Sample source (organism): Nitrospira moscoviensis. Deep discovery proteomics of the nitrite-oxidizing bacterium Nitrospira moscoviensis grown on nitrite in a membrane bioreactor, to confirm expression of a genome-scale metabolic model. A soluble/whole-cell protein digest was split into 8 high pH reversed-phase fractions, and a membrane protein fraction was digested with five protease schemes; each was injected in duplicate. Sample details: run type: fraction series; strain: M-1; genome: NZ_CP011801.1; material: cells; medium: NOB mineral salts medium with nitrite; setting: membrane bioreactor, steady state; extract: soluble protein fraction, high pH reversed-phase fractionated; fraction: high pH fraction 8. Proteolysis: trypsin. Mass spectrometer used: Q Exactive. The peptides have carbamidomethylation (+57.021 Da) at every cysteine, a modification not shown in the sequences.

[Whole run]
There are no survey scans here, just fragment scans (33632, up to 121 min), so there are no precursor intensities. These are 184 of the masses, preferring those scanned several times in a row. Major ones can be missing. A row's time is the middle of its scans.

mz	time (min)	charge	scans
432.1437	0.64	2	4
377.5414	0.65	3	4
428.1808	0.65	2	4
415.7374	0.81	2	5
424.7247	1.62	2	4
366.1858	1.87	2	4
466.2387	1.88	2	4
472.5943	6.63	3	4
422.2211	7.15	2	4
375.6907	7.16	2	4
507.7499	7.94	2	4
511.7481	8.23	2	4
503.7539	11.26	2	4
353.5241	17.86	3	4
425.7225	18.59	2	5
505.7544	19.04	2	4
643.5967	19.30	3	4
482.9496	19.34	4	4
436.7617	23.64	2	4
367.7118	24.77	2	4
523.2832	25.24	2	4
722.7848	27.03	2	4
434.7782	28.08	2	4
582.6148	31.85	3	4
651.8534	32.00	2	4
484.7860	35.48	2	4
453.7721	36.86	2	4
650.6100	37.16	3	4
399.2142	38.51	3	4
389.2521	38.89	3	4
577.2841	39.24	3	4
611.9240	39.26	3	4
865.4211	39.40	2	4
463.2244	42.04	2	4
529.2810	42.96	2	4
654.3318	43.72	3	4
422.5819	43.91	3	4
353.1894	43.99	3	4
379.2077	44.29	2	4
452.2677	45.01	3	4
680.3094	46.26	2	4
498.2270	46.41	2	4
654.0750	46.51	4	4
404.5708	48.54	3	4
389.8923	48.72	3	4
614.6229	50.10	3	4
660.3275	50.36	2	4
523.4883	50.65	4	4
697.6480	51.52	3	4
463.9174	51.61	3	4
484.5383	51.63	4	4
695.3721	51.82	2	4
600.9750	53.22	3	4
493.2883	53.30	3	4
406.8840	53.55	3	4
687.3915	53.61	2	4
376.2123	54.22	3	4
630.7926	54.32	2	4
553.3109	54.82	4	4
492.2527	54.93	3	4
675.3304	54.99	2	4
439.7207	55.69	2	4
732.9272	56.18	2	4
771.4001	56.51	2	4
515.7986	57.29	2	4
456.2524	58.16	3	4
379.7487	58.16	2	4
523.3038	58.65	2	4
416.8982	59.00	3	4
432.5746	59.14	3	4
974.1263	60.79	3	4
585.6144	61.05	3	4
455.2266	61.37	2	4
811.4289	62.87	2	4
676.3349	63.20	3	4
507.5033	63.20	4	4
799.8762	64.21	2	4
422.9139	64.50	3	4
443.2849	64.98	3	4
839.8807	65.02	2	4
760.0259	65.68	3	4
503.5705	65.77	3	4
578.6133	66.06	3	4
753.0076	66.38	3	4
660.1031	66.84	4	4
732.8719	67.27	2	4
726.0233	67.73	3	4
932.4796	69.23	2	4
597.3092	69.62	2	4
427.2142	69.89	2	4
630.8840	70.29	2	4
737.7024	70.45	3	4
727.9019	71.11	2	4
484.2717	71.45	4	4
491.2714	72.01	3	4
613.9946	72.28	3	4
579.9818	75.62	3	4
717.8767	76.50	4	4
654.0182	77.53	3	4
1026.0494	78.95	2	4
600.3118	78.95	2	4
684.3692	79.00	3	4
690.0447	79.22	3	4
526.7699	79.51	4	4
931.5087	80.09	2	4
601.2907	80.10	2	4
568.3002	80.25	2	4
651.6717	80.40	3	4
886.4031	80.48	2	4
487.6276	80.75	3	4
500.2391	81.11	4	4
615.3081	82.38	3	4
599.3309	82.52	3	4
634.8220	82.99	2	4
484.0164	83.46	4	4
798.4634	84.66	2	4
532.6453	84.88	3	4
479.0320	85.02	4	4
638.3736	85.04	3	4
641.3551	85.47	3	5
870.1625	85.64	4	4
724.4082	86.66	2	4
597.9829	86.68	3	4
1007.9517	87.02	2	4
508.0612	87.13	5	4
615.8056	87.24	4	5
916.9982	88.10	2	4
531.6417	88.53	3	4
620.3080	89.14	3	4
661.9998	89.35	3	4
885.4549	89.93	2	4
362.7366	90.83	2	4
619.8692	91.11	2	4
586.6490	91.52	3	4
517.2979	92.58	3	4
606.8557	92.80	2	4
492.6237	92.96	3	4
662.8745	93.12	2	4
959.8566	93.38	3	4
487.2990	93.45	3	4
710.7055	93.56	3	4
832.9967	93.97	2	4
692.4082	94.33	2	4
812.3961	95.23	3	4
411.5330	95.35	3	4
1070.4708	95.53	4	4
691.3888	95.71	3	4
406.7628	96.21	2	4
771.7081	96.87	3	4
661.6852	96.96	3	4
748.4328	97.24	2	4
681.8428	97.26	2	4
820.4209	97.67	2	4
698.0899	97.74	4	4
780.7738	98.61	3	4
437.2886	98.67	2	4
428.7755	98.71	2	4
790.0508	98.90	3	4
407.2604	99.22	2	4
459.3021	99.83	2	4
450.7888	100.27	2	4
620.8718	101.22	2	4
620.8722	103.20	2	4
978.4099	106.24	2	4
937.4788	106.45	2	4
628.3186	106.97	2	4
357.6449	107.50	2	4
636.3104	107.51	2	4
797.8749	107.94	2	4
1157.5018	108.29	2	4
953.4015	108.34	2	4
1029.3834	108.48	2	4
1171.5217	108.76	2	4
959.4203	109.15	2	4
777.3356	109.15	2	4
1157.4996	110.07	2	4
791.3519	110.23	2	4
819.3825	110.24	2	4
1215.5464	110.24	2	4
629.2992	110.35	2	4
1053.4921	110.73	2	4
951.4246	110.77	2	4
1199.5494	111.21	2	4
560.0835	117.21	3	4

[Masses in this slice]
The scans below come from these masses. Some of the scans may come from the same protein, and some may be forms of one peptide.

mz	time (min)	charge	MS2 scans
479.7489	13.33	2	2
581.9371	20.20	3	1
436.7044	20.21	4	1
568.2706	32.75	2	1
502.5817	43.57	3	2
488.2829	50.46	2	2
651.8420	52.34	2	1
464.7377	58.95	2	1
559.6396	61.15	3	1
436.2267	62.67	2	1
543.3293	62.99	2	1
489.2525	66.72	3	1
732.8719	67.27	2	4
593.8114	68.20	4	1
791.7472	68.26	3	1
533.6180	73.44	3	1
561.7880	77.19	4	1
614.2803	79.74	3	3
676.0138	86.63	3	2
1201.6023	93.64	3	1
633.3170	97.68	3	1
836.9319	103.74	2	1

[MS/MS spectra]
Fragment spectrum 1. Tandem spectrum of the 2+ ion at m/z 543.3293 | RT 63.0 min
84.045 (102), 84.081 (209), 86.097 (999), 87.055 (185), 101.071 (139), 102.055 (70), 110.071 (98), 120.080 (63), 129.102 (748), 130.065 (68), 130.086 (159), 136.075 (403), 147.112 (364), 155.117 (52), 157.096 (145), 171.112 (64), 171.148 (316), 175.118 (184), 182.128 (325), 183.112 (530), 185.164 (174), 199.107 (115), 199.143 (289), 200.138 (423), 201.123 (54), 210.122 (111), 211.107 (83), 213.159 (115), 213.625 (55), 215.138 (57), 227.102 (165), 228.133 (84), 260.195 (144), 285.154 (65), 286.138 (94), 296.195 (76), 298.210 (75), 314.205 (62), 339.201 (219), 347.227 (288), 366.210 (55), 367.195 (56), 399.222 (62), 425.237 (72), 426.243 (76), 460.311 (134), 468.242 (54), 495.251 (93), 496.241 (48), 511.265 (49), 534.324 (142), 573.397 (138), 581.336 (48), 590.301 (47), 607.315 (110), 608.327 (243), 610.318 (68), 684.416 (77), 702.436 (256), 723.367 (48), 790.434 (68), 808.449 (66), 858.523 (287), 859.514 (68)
Call: QVGVELLSLK
Certainty: almost certain, 99%
Labelled peaks: Imm-E-H2O 84.045; Imm-K-NH3 84.081; Imm-L/I 86.097; a1 101.071; Imm-E 102.055; y1-H2O 129.102; y1-NH3 130.086; y1 147.112; int. VG 157.096; int. LS-H2O 183.112; a2 200.138; int. LS 201.123; b2-H2O 210.122; b2-NH3 211.107; b2 228.133; y2 260.195; b3 285.154; int. GVE 286.138; int. LLS-H2O 296.195; int. LLS 314.205; y3 347.227; b4-H2O 366.210; b4-NH3 367.195; int. GVEL 399.222; y4 460.311; b5-H2O 495.251; b5-NH3 496.241; prec-H2O(2+) 534.324; y5 573.397; y6 702.436; b8-H2O 808.449; y8 858.523

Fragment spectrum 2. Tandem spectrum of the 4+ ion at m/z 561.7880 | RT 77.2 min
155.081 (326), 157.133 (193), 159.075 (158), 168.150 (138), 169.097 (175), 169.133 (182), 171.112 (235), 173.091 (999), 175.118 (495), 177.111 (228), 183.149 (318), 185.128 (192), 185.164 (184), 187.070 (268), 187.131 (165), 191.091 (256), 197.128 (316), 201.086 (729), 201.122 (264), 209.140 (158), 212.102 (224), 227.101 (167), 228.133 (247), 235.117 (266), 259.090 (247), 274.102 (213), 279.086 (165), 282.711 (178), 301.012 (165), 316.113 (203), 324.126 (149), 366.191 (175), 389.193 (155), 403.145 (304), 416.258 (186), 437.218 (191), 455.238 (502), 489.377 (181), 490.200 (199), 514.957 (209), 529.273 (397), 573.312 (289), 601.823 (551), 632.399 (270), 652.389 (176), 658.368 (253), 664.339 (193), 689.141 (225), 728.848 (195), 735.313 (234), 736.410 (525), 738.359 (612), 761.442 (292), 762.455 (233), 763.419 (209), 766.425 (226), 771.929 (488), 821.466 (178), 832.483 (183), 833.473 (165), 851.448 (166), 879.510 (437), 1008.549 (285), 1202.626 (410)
Call: AESGEEVAGVLGHELNHVLQR
Certainty: almost certain, 99%
Labelled peaks: a2 173.091; y1 175.118; b2 201.086; int. VAG 228.133; int. ESG 274.102; int. GEE 316.113; int. ESGE 403.145; y3 416.258; y14(3+) 514.957; y9(2+) 573.312; y10(2+) 601.823; y5 652.389; y11(2+) 658.368; y13(2+) 736.410; y14-NH3(2+) 763.419; y6 766.425; y14(2+) 771.929; y15(2+) 821.466; y7 879.510; y8 1008.549; y10 1202.626
Likely also present: HVFAPGELAELTASIK, 3+, precursor 561.64. Ions: b4 455.238; y6 632.399; b7 738.359; y7 761.442

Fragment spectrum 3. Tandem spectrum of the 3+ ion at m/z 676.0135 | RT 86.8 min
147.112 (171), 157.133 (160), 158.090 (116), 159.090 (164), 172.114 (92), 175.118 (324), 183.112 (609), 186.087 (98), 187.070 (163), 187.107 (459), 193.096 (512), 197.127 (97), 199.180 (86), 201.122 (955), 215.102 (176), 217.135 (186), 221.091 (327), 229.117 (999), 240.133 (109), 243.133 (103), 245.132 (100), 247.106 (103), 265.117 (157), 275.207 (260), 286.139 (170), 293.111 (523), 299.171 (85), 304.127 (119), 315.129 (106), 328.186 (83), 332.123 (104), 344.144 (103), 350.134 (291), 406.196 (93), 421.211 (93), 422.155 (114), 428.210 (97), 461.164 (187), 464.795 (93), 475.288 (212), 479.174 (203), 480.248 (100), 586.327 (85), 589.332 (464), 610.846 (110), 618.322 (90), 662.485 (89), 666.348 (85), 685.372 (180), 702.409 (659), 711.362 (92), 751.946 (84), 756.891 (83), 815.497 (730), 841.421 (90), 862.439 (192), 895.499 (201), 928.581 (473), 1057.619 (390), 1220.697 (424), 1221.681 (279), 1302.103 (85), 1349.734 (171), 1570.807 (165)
Call: LDVEGYEYEILLNAEKK
Certainty: almost certain, 99%
Labelled peaks: y1 147.112; int. NA-CO 158.090; int. NA 186.087; int. EG 187.070; int. DV-CO 187.107; int. GY-CO 193.096; a2 201.122; int. DV 215.102; int. GY 221.091; b2 229.117; int. EI 243.133; int. YE-CO 265.117; y2 275.207; int. VEG 286.139; int. YE 293.111; int. LNA 299.171; int. NAE 315.129; b3 328.186; int. EGY-H2O 332.123; int. DVE 344.144; int. EGY 350.134; int. YEI 406.196; int. EYE 422.155; int. LNAE 428.210; y8(2+) 464.795; y4 475.288; int. EGYE 479.174; y5 589.332; y10(2+) 610.846; y6 702.409; y12(2+) 756.891; y7 815.497; y14-NH3(2+) 841.421; y8 928.581; y9 1057.619; y10 1220.697; y11 1349.734

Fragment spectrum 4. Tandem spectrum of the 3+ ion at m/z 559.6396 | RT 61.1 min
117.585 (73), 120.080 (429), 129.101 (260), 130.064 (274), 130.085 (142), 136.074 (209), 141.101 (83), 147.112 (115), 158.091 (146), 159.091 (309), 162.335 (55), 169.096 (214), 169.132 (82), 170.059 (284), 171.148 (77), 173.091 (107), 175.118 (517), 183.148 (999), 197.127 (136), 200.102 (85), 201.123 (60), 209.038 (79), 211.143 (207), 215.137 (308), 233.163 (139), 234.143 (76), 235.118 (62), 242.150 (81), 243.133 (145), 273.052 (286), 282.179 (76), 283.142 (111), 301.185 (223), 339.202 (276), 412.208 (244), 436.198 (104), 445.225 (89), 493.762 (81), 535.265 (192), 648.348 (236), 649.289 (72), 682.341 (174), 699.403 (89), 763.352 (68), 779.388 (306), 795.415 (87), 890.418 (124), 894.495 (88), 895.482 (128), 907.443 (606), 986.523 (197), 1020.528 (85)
Call: LEELAQVVLHQANGR
Certainty: highly likely, 90%
Labelled peaks: y1-NH3 158.091; y1 175.118; a2 215.137; b2 243.133; y6 682.341; y7 795.415; y8 894.495

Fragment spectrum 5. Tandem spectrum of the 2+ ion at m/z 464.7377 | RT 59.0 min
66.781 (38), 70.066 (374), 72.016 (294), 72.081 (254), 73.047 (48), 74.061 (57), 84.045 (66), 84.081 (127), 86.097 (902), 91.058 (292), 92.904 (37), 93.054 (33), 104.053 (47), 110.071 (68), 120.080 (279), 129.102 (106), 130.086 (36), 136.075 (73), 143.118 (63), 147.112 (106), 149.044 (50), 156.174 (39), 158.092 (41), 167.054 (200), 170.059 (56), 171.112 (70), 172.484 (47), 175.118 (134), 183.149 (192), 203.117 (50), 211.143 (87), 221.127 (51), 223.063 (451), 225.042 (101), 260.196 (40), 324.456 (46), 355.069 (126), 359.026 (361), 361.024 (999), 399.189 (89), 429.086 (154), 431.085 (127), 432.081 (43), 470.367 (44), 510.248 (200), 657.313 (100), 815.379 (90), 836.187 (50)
Call: LGTFGFMR
Certainty: almost certain, 99%
Labelled peaks: Imm-T 74.061; Imm-L/I 86.097; Imm-M 104.053; Imm-F 120.080; a2 143.118; y1-NH3 158.092; b2 171.112; y1 175.118; y7-H2O(2+) 399.189; y4 510.248; y5 657.313; y7 815.379

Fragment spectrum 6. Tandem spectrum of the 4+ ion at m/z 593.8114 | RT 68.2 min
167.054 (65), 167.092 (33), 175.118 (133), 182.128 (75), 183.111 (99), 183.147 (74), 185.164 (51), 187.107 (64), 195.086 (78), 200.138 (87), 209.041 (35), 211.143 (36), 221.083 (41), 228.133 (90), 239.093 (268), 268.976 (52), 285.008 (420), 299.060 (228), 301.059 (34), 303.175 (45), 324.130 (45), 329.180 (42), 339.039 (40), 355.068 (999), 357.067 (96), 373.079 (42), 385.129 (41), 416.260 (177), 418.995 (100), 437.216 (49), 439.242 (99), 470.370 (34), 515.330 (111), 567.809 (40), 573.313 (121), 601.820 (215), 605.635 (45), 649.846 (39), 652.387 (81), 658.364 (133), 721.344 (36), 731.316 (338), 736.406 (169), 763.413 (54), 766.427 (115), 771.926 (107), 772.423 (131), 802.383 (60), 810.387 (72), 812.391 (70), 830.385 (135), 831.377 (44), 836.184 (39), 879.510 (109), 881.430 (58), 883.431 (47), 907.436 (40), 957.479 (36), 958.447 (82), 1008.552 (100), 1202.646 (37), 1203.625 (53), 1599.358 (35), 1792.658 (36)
Compared with scan 2, the neutral mass is about 128.09 Da heavier. The peaks in common include scan 2's y7, y8, y9(2+), y10, y10(2+), y11(2+), y13(2+) and y14(2+). Shifted by that mass: that scan's b2 to 329.180 (b3 here).
Call: KAESGEEVAGVLGHELNHVLQR
Certainty: almost certain, 99%
Labelled peaks: int. GH-CO 167.092; y1 175.118; b2-H2O 182.128; b2-NH3 183.111; int. GH 195.086; b2 200.138; int. LN 228.133; y2 303.175; int. GHE 324.130; b3 329.180; y3 416.260; y11(3+) 439.242; y4 515.330; y9(2+) 573.313; y10(2+) 601.820; y11-NH3(2+) 649.846; y5 652.387; y11(2+) 658.364; b7 731.316; y13(2+) 736.406; y14-NH3(2+) 763.413; y6 766.427; y14(2+) 771.926; y14(2+) 13C 772.423; b8 830.385; y7 879.510; b10 958.447; y8 1008.552; y10 1202.646

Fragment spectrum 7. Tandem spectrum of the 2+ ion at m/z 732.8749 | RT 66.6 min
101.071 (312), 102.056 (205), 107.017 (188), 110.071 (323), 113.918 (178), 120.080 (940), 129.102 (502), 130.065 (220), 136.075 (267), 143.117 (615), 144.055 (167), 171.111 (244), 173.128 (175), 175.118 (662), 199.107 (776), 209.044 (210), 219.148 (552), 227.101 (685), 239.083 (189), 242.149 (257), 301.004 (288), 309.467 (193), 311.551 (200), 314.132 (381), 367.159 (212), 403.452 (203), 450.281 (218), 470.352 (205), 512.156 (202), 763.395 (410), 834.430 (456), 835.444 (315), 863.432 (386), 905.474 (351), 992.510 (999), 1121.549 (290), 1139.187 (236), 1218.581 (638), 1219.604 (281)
Call: FVPESAAIQFAER
Certainty: almost certain, 99%
Labelled peaks: Imm-Q 101.071; Imm-E 102.056; Imm-F 120.080; y1 175.118; a2 219.148; int. PES 314.132; y6 763.395; y7 834.430; y8 905.474; y9 992.510; y10 1121.549; y11 1218.581

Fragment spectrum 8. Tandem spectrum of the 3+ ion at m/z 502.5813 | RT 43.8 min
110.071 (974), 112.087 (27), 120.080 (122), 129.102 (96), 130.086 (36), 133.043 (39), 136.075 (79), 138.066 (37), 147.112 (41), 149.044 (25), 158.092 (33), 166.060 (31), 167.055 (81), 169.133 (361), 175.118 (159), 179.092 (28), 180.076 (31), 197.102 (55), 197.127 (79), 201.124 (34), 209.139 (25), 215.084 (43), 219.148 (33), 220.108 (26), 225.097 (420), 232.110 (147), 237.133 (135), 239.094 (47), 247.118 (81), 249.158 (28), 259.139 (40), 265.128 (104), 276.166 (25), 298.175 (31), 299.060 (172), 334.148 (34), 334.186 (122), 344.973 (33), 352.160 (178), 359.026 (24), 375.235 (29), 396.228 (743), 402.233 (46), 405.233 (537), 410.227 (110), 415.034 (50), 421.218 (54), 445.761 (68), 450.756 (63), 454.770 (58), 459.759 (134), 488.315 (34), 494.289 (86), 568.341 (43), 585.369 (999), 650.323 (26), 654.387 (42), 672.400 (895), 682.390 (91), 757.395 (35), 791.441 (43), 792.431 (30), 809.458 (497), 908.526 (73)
Call: CVYLFHHFPSAK
Certainty: about even, 60%
Labelled peaks: Imm-H 110.071; Imm-F 120.080; y1-H2O 129.102; y1-NH3 130.086; a1 133.043; Imm-Y 136.075; y1 147.112; y2-NH3 201.124; a2 232.110; y4 402.233

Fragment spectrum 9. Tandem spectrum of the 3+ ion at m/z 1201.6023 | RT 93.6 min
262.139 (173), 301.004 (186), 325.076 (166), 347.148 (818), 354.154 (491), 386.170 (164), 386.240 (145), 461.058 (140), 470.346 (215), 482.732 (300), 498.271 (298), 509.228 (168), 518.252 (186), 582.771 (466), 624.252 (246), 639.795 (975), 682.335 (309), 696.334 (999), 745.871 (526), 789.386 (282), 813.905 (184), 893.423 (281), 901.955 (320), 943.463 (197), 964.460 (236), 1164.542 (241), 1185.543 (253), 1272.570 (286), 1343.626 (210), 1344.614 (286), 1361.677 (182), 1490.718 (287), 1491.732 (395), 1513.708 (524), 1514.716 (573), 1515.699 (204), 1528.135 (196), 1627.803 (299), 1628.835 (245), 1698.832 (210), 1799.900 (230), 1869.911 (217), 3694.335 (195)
Call: no reliable match

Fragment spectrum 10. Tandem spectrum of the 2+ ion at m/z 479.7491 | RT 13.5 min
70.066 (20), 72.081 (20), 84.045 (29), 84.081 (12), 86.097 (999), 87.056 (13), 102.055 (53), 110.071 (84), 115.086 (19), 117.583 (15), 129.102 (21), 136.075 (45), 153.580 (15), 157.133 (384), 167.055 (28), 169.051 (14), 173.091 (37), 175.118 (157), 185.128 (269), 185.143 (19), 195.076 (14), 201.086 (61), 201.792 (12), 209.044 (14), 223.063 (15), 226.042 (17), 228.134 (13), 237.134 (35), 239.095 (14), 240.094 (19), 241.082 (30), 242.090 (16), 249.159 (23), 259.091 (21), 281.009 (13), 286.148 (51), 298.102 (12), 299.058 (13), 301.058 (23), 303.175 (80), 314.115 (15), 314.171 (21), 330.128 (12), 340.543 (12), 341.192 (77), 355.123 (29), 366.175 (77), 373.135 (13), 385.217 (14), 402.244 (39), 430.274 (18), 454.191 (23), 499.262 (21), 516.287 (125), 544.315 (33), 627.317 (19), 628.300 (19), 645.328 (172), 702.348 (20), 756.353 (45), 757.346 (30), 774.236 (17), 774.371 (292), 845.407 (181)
Call: LAEENVQR
Certainty: almost certain, 99%
Labelled peaks: Imm-V 72.081; Imm-E-H2O 84.045; Imm-L/I 86.097; Imm-N 87.056; Imm-E 102.055; a2 157.133; int. AE-CO 173.091; y1 175.118; b2 185.128; int. AE 201.086; int. VQ 228.134; int. EE-H2O 241.082; int. EE 259.091; y2-NH3 286.148; y2 303.175; b3 314.171; int. AEE 330.128; int. EEN-H2O 355.123; int. EEN 373.135; y3-NH3 385.217; y3 402.244; y4-NH3 499.262; y4 516.287; y5-H2O 627.317; y5-NH3 628.300; y5 645.328; y6-NH3 757.346; y6 774.371; y7 845.407

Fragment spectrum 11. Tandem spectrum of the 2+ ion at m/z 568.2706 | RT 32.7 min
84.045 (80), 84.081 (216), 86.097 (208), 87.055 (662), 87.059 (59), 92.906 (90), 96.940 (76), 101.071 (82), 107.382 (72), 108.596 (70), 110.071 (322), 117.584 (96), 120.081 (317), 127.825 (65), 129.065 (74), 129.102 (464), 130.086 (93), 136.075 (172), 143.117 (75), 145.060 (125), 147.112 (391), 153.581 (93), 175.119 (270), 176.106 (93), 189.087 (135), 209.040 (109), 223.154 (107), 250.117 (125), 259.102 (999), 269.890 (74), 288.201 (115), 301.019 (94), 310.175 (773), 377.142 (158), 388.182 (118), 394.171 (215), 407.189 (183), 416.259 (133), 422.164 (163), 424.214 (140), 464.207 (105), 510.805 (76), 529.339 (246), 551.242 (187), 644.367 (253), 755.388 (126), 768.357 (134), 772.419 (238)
Call: DTM[Oxidation]QDLQLR
Certainty: almost certain, 99%
Labelled peaks: Imm-Q-NH3 84.045; Imm-L/I 86.097; Imm-Q 101.071; y1 175.119; a2 189.087; y2 288.201; y3 416.259; y4 529.339; y5 644.367; y6-NH3 755.388; y6 772.419

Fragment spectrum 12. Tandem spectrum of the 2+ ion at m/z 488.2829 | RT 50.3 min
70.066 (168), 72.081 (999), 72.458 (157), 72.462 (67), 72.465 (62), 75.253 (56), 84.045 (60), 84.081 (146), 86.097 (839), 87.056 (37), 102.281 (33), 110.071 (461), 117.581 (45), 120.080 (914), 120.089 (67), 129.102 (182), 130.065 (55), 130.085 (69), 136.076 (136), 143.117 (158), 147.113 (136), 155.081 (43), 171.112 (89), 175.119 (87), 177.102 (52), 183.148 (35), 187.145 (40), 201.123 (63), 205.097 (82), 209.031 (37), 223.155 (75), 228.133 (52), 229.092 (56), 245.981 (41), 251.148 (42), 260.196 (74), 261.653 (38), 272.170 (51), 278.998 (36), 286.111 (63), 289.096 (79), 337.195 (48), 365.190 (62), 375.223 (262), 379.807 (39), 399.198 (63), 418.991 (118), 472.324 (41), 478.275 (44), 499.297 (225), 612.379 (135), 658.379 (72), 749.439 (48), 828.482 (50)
Call: FGINNGILK
Certainty: almost certain, 99%
Labelled peaks: Imm-K-NH3 84.081; Imm-L/I 86.097; Imm-N 87.056; Imm-F 120.080; y1-H2O 129.102; y1-NH3 130.085; y1 147.113; a2 177.102; b2 205.097; y2 260.196; int. NNG 286.111; int. GINN 399.198; y6 658.379; y8 828.482

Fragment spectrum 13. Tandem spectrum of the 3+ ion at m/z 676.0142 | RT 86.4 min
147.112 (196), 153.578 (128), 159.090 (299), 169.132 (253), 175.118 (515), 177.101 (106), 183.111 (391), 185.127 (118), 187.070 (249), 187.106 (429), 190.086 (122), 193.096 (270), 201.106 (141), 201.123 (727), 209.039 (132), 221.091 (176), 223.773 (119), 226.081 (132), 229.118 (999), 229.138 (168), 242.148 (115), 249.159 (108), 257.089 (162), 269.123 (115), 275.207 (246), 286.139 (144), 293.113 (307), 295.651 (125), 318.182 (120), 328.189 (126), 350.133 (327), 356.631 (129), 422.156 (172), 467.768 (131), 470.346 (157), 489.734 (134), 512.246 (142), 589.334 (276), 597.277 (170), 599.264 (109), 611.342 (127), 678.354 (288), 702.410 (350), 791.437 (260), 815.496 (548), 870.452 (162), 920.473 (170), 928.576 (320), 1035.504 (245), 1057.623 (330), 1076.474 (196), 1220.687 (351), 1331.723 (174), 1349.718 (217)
Same precursor as scan 3 and at about the same time. The peaks in common include scan 3's y2, y5, y6, y7, y8, y9, y10 and y11.
Call: LDVEGYEYEILLNAEKK
Certainty: almost certain, 99%
Labelled peaks: y1 147.112; a2 201.123; b2 229.118; y4-H2O(2+) 229.138; y2 275.207; int. VEG 286.139; b3 328.189; int. EGY 350.133; int. EYE 422.156; y5 589.334; y6 702.410; y7 815.496; y8 928.576; y9 1057.623; y10 1220.687; y11-H2O 1331.723; y11 1349.718

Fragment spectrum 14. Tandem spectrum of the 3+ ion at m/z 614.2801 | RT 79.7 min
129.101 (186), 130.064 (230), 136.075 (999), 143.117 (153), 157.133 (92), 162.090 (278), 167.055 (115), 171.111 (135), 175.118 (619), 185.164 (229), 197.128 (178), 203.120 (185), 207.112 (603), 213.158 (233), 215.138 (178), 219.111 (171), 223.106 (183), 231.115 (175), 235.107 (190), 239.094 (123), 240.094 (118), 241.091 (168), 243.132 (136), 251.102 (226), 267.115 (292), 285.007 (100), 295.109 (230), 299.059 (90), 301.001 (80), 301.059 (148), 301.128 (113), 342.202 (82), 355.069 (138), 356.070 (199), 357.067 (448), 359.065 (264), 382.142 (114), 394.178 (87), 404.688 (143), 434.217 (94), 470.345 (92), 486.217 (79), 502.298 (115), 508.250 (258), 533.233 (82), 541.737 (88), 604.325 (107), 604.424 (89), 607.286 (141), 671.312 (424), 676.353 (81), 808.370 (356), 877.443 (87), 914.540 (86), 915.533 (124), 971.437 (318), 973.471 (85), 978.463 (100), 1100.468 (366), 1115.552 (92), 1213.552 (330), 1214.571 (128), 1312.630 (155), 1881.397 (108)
Call: FSYMVIEYHYGFER
Certainty: almost certain, 99%
Labelled peaks: Imm-Y 136.075; y1 175.118; int. VI-CO 185.164; int. MV-CO 203.120; a2 207.112; int. VI 213.158; int. IE-CO 215.138; int. SY-CO 223.106; int. MV 231.115; b2 235.107; int. IE 243.132; int. SY 251.102; int. YM-CO 267.115; int. YM 295.109; int. YH 301.128; int. VIE 342.202; int. SYM 382.142; int. YMV 394.178; y6(2+) 404.688; y7(2+) 486.217; y4 508.250; y8-H2O(2+) 541.737; y9(2+) 607.286; y5 671.312; y6 808.370; y7 971.437; y8 1100.468; y9 1213.552; y10 1312.630

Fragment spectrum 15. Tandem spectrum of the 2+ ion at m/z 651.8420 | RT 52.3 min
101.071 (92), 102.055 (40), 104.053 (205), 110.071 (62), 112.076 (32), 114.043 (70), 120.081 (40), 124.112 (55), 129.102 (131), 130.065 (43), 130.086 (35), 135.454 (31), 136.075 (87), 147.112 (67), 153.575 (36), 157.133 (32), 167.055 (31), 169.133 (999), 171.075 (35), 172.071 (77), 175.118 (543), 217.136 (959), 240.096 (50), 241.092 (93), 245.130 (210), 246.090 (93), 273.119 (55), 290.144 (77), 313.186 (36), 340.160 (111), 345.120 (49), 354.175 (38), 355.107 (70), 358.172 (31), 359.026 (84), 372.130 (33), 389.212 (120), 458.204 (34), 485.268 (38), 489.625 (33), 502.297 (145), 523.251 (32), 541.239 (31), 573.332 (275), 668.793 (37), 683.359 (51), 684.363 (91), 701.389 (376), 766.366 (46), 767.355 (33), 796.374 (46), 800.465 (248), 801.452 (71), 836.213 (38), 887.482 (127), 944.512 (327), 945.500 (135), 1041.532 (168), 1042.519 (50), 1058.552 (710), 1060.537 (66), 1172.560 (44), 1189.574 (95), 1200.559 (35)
Call: IMNGSVQALVDR
Certainty: almost certain, 99%
Labelled peaks: Imm-Q 101.071; Imm-M 104.053; int. NG 172.071; y1 175.118; a2 217.136; b2 245.130; int. MN 246.090; y2-NH3 273.119; y2 290.144; int. QAL 313.186; int. NGSV 358.172; y3 389.212; y4-NH3 485.268; y4 502.297; y5 573.332; y6-NH3 684.363; y6 701.389; y7 800.465; y8 887.482; y9 944.512; y10-NH3 1041.532; y10 1058.552; y11-NH3 1172.560

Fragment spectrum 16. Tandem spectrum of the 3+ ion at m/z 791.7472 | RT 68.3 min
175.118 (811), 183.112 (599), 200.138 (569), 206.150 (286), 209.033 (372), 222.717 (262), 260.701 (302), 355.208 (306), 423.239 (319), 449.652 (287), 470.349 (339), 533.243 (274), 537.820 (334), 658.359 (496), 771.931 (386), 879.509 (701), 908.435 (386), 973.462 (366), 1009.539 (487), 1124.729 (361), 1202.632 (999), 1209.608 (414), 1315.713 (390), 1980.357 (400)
Call: KAESGEEVAGVLGHELNHVLQR with an M+1 precursor
Certainty: highly likely, 90%
Labelled peaks: y1 175.118; b2-NH3 183.112; b2 200.138; y11(2+) 658.359; y14(2+) 771.931; y7 879.509; y10 1202.632; b13-H2O 1209.608; y11 1315.713

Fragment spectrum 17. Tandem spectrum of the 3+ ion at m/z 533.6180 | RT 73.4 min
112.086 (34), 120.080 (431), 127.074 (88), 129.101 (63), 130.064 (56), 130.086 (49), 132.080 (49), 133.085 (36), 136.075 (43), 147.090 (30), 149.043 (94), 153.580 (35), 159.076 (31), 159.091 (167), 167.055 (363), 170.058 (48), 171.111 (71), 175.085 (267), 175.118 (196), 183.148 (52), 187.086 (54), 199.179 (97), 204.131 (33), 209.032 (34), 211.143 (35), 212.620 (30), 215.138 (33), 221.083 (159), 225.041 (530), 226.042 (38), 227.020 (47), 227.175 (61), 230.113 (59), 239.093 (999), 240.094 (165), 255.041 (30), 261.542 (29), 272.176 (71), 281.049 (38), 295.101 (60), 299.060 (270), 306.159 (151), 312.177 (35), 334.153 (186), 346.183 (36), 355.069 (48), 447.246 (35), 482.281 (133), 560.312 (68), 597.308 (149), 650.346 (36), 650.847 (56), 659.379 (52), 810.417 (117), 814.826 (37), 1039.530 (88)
Call: FWLITQNVDGLHR
Certainty: almost certain, 99%
Labelled peaks: Imm-R-NH3 112.086; Imm-F 120.080; Imm-W 159.091; y1 175.118; a2 306.159; y2 312.177; b2 334.153; y4 482.281; y5 597.308; y7 810.417; y9 1039.530

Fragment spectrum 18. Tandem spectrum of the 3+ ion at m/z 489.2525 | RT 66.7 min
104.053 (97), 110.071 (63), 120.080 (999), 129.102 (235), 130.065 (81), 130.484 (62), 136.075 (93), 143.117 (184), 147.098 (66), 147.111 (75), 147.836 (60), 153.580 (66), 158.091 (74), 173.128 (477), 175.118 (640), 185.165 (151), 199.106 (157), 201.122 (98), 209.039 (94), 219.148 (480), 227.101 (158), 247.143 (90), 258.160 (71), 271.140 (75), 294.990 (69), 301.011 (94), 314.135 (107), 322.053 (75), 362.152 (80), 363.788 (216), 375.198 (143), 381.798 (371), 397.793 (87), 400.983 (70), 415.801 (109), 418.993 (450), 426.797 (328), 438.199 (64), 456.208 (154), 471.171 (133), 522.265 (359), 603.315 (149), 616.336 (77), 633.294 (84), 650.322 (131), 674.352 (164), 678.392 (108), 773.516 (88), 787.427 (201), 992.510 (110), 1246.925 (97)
Call: FVPESAAIQFAER with an M+1 precursor
Certainty: almost certain, 99%
Labelled peaks: Imm-F 120.080; y1-NH3 158.091; y1 175.118; a2 219.148; b2 247.143; int. PES 314.135; y3 375.198; int. PESAA 456.208; y4 522.265; y5-NH3 633.294; y5 650.322; y9 992.510

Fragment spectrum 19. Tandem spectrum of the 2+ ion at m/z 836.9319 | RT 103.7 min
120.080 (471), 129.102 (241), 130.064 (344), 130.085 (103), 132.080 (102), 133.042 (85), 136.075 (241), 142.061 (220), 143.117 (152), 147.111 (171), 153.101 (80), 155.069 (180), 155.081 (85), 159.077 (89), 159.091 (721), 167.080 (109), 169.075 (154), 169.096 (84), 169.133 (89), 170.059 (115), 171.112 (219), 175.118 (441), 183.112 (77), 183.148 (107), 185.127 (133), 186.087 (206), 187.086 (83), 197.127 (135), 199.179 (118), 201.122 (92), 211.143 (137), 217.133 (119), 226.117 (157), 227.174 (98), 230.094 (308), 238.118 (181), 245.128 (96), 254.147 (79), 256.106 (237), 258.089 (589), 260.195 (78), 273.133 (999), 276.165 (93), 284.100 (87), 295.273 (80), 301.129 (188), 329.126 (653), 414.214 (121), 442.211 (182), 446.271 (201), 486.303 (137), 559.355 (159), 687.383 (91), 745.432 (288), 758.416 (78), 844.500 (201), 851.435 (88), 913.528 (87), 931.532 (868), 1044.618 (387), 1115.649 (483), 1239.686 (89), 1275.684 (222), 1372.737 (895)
Call: NWPCAISVWLGLTR
Certainty: almost certain, 98%
Labelled peaks: Imm-C(cam) 133.042; int. LG-CO 143.117; Imm-W 159.091; int. LG 171.112; y1 175.118; int. IS-H2O 183.112; int. AI 185.127; int. IS 201.122; int. PC-CO 230.094; int. PC 258.089; a2 273.133; y2 276.165; b2-NH3 284.100; b2 301.129; int. PCA 329.126; int. PCAI 442.211; y4 446.271; y5 559.355; y6 745.432; y7 844.500; y8-H2O 913.528; y8 931.532; y9 1044.618; y10 1115.649; y11 1275.684; y12 1372.737

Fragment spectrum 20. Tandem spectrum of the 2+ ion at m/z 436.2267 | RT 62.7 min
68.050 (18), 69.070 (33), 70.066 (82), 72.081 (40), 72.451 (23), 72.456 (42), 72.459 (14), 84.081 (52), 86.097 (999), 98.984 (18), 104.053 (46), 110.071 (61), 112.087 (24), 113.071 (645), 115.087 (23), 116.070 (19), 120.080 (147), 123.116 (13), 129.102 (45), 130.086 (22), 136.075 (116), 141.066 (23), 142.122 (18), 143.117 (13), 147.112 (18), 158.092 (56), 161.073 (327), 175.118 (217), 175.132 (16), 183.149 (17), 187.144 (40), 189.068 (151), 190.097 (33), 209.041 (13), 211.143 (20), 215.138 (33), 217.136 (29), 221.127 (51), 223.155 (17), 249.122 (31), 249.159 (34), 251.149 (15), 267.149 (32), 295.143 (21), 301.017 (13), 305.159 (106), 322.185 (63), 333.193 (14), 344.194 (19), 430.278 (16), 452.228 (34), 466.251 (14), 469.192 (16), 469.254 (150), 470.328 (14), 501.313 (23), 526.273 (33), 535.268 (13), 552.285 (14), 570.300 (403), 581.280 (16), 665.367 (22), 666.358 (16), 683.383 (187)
Call: GMITFFR
Certainty: almost certain, 99%
Labelled peaks: Imm-L/I 86.097; Imm-M 104.053; Imm-R-NH3 112.087; Imm-F 120.080; y1-NH3 158.092; a2 161.073; y1 175.118; int. IT-CO 187.144; b2 189.068; int. IT 215.138; int. TF-CO 221.127; int. TF 249.122; int. FF-CO 267.149; int. FF 295.143; y2-NH3 305.159; y2 322.185; y5-H2O(2+) 333.193; y3-NH3 452.228; y3 469.254; y4-H2O 552.285; y4 570.300; y5-NH3 666.358; y5 683.383

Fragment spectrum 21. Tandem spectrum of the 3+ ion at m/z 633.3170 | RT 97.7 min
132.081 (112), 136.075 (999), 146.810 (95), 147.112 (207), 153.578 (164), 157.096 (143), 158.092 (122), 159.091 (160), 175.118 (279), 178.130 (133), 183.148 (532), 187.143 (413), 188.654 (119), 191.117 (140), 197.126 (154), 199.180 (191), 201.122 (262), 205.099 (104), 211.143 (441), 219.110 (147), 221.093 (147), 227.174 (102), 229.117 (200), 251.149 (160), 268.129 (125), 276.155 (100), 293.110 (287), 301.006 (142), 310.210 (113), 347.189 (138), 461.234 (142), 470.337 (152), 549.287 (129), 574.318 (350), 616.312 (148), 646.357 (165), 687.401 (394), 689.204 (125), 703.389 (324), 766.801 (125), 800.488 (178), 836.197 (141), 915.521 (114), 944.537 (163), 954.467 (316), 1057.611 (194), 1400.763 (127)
Compared with scan 3, this peptide measures about 128.09 Da lighter. The peaks in common include scan 3's b2 and y1. Shifted by that mass: that scan's y4 to 347.189 (y3 here), y5 to 461.234 (y4 here), y6 to 574.318 (y5 here), y7 to 687.401 (y6 here), y8 to 800.488 (y7 here).
Call: LDVEGYEYEILLNAEK
Certainty: almost certain, 99%
Labelled peaks: Imm-Y 136.075; y1 147.112; a2 201.122; b2 229.117; y2 276.155; y3 347.189; y4 461.234; y5 574.318; y6 687.401; y7 800.488

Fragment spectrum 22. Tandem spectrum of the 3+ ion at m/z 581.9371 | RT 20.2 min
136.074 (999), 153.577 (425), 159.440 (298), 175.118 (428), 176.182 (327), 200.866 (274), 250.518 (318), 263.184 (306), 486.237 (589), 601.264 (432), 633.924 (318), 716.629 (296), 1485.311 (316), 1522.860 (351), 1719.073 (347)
Call: LNHGTVAADYTDHSSR
Certainty: about even, 60%
Labelled peaks: Imm-Y 136.074; y1 175.118; y4 486.237; y5 601.264

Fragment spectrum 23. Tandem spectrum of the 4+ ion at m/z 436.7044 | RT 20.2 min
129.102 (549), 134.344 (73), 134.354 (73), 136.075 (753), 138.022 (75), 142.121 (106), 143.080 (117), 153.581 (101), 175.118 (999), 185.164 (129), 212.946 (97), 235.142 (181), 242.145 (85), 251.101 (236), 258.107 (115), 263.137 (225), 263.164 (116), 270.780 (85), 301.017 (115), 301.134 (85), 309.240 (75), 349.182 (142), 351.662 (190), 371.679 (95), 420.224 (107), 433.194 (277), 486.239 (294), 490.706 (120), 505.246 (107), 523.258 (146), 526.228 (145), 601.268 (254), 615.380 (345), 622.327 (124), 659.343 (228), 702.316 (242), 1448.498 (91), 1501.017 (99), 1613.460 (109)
Call: LNHGTVAADYTDHSSR
Certainty: almost certain, 99%
Labelled peaks: Imm-Y 136.075; int. AA 143.080; y1 175.118; int. AAD 258.107; y5(2+) 301.134; y3 349.182; y6(2+) 351.662; y7(2+) 433.194; y4 486.239; y8(2+) 490.706; b5-H2O 505.246; b5 523.258; y9(2+) 526.228; y5 601.268; b6 622.327; y6 702.316

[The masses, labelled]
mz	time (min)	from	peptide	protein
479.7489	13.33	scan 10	LAEENVQR	Putative SAM-dependent methyltransferase (A0A0K2GH06)
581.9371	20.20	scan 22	LNHGTVAADYTDHSSR (uncertain)	nuoM, if the peptide is right
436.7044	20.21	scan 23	LNHGTVAADYTDHSSR	nuoM
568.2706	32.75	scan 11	DTM[Oxidation]QDLQLR	nuoM
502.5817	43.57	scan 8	CVYLFHHFPSAK (uncertain)	Putative SAM-dependent methyltransferase (A0A0K2GH06), if the peptide is right
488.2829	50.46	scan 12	FGINNGILK	Putative SAM-dependent methyltransferase (A0A0K2GH06)
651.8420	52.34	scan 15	IMNGSVQALVDR	nuoM
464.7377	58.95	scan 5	LGTFGFMR	nuoM
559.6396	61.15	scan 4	LEELAQVVLHQANGR	fabH
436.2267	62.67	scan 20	GMITFFR	Putative Peptidase, family M48 (A0A0K2GJA6)
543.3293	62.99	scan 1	QVGVELLSLK	Putative Peptidase, family M48 (A0A0K2GJA6)
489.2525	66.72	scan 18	FVPESAAIQFAER with an M+1 precursor	nuoM
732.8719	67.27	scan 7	FVPESAAIQFAER	nuoM
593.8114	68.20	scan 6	KAESGEEVAGVLGHELNHVLQR	Putative Peptidase, family M48 (A0A0K2GJA6)
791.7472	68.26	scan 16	KAESGEEVAGVLGHELNHVLQR with an M+1 precursor	Putative Peptidase, family M48 (A0A0K2GJA6)
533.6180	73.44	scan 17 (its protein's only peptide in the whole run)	FWLITQNVDGLHR	cobB (rests on one peptide)
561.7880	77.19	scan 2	AESGEEVAGVLGHELNHVLQR	Putative Peptidase, family M48 (A0A0K2GJA6)
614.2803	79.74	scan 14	FSYMVIEYHYGFER	Putative SAM-dependent methyltransferase (A0A0K2GH06)
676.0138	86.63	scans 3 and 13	LDVEGYEYEILLNAEKK	Putative SAM-dependent methyltransferase (A0A0K2GH06)
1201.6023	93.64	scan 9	unlabelled	-
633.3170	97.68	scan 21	LDVEGYEYEILLNAEK	Putative SAM-dependent methyltransferase (A0A0K2GH06)
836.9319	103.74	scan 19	NWPCAISVWLGLTR	Putative SAM-dependent methyltransferase (A0A0K2GH06)

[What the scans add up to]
- Scans 1, 2, 6, 16 and 20: 4 peptides of Putative Peptidase, family M48 (NITMOv2_4560, A0A0K2GJA6). These scans cover residues 223-244, 276-285 and 311-317 of its 377 residues.
- Scans 3, 10, 12, 13, 14, 19 and 21: 6 peptides of Putative SAM-dependent methyltransferase (NITMOv2_3500, A0A0K2GH06). These scans cover residues 17-30, 150-157, 213-238 and 243-256 of its 300 residues. Scan 8 may belong here too.
- Scans 5, 7, 11, 15, 18 and 23: 5 peptides of NADH-quinone oxidoreductase, membrane subunit M (nuoM, A0A0K2G6M5). These scans cover residues 57-69, 267-274, 457-465 and 490-517 of its 534 residues. Scan 22 may belong here too.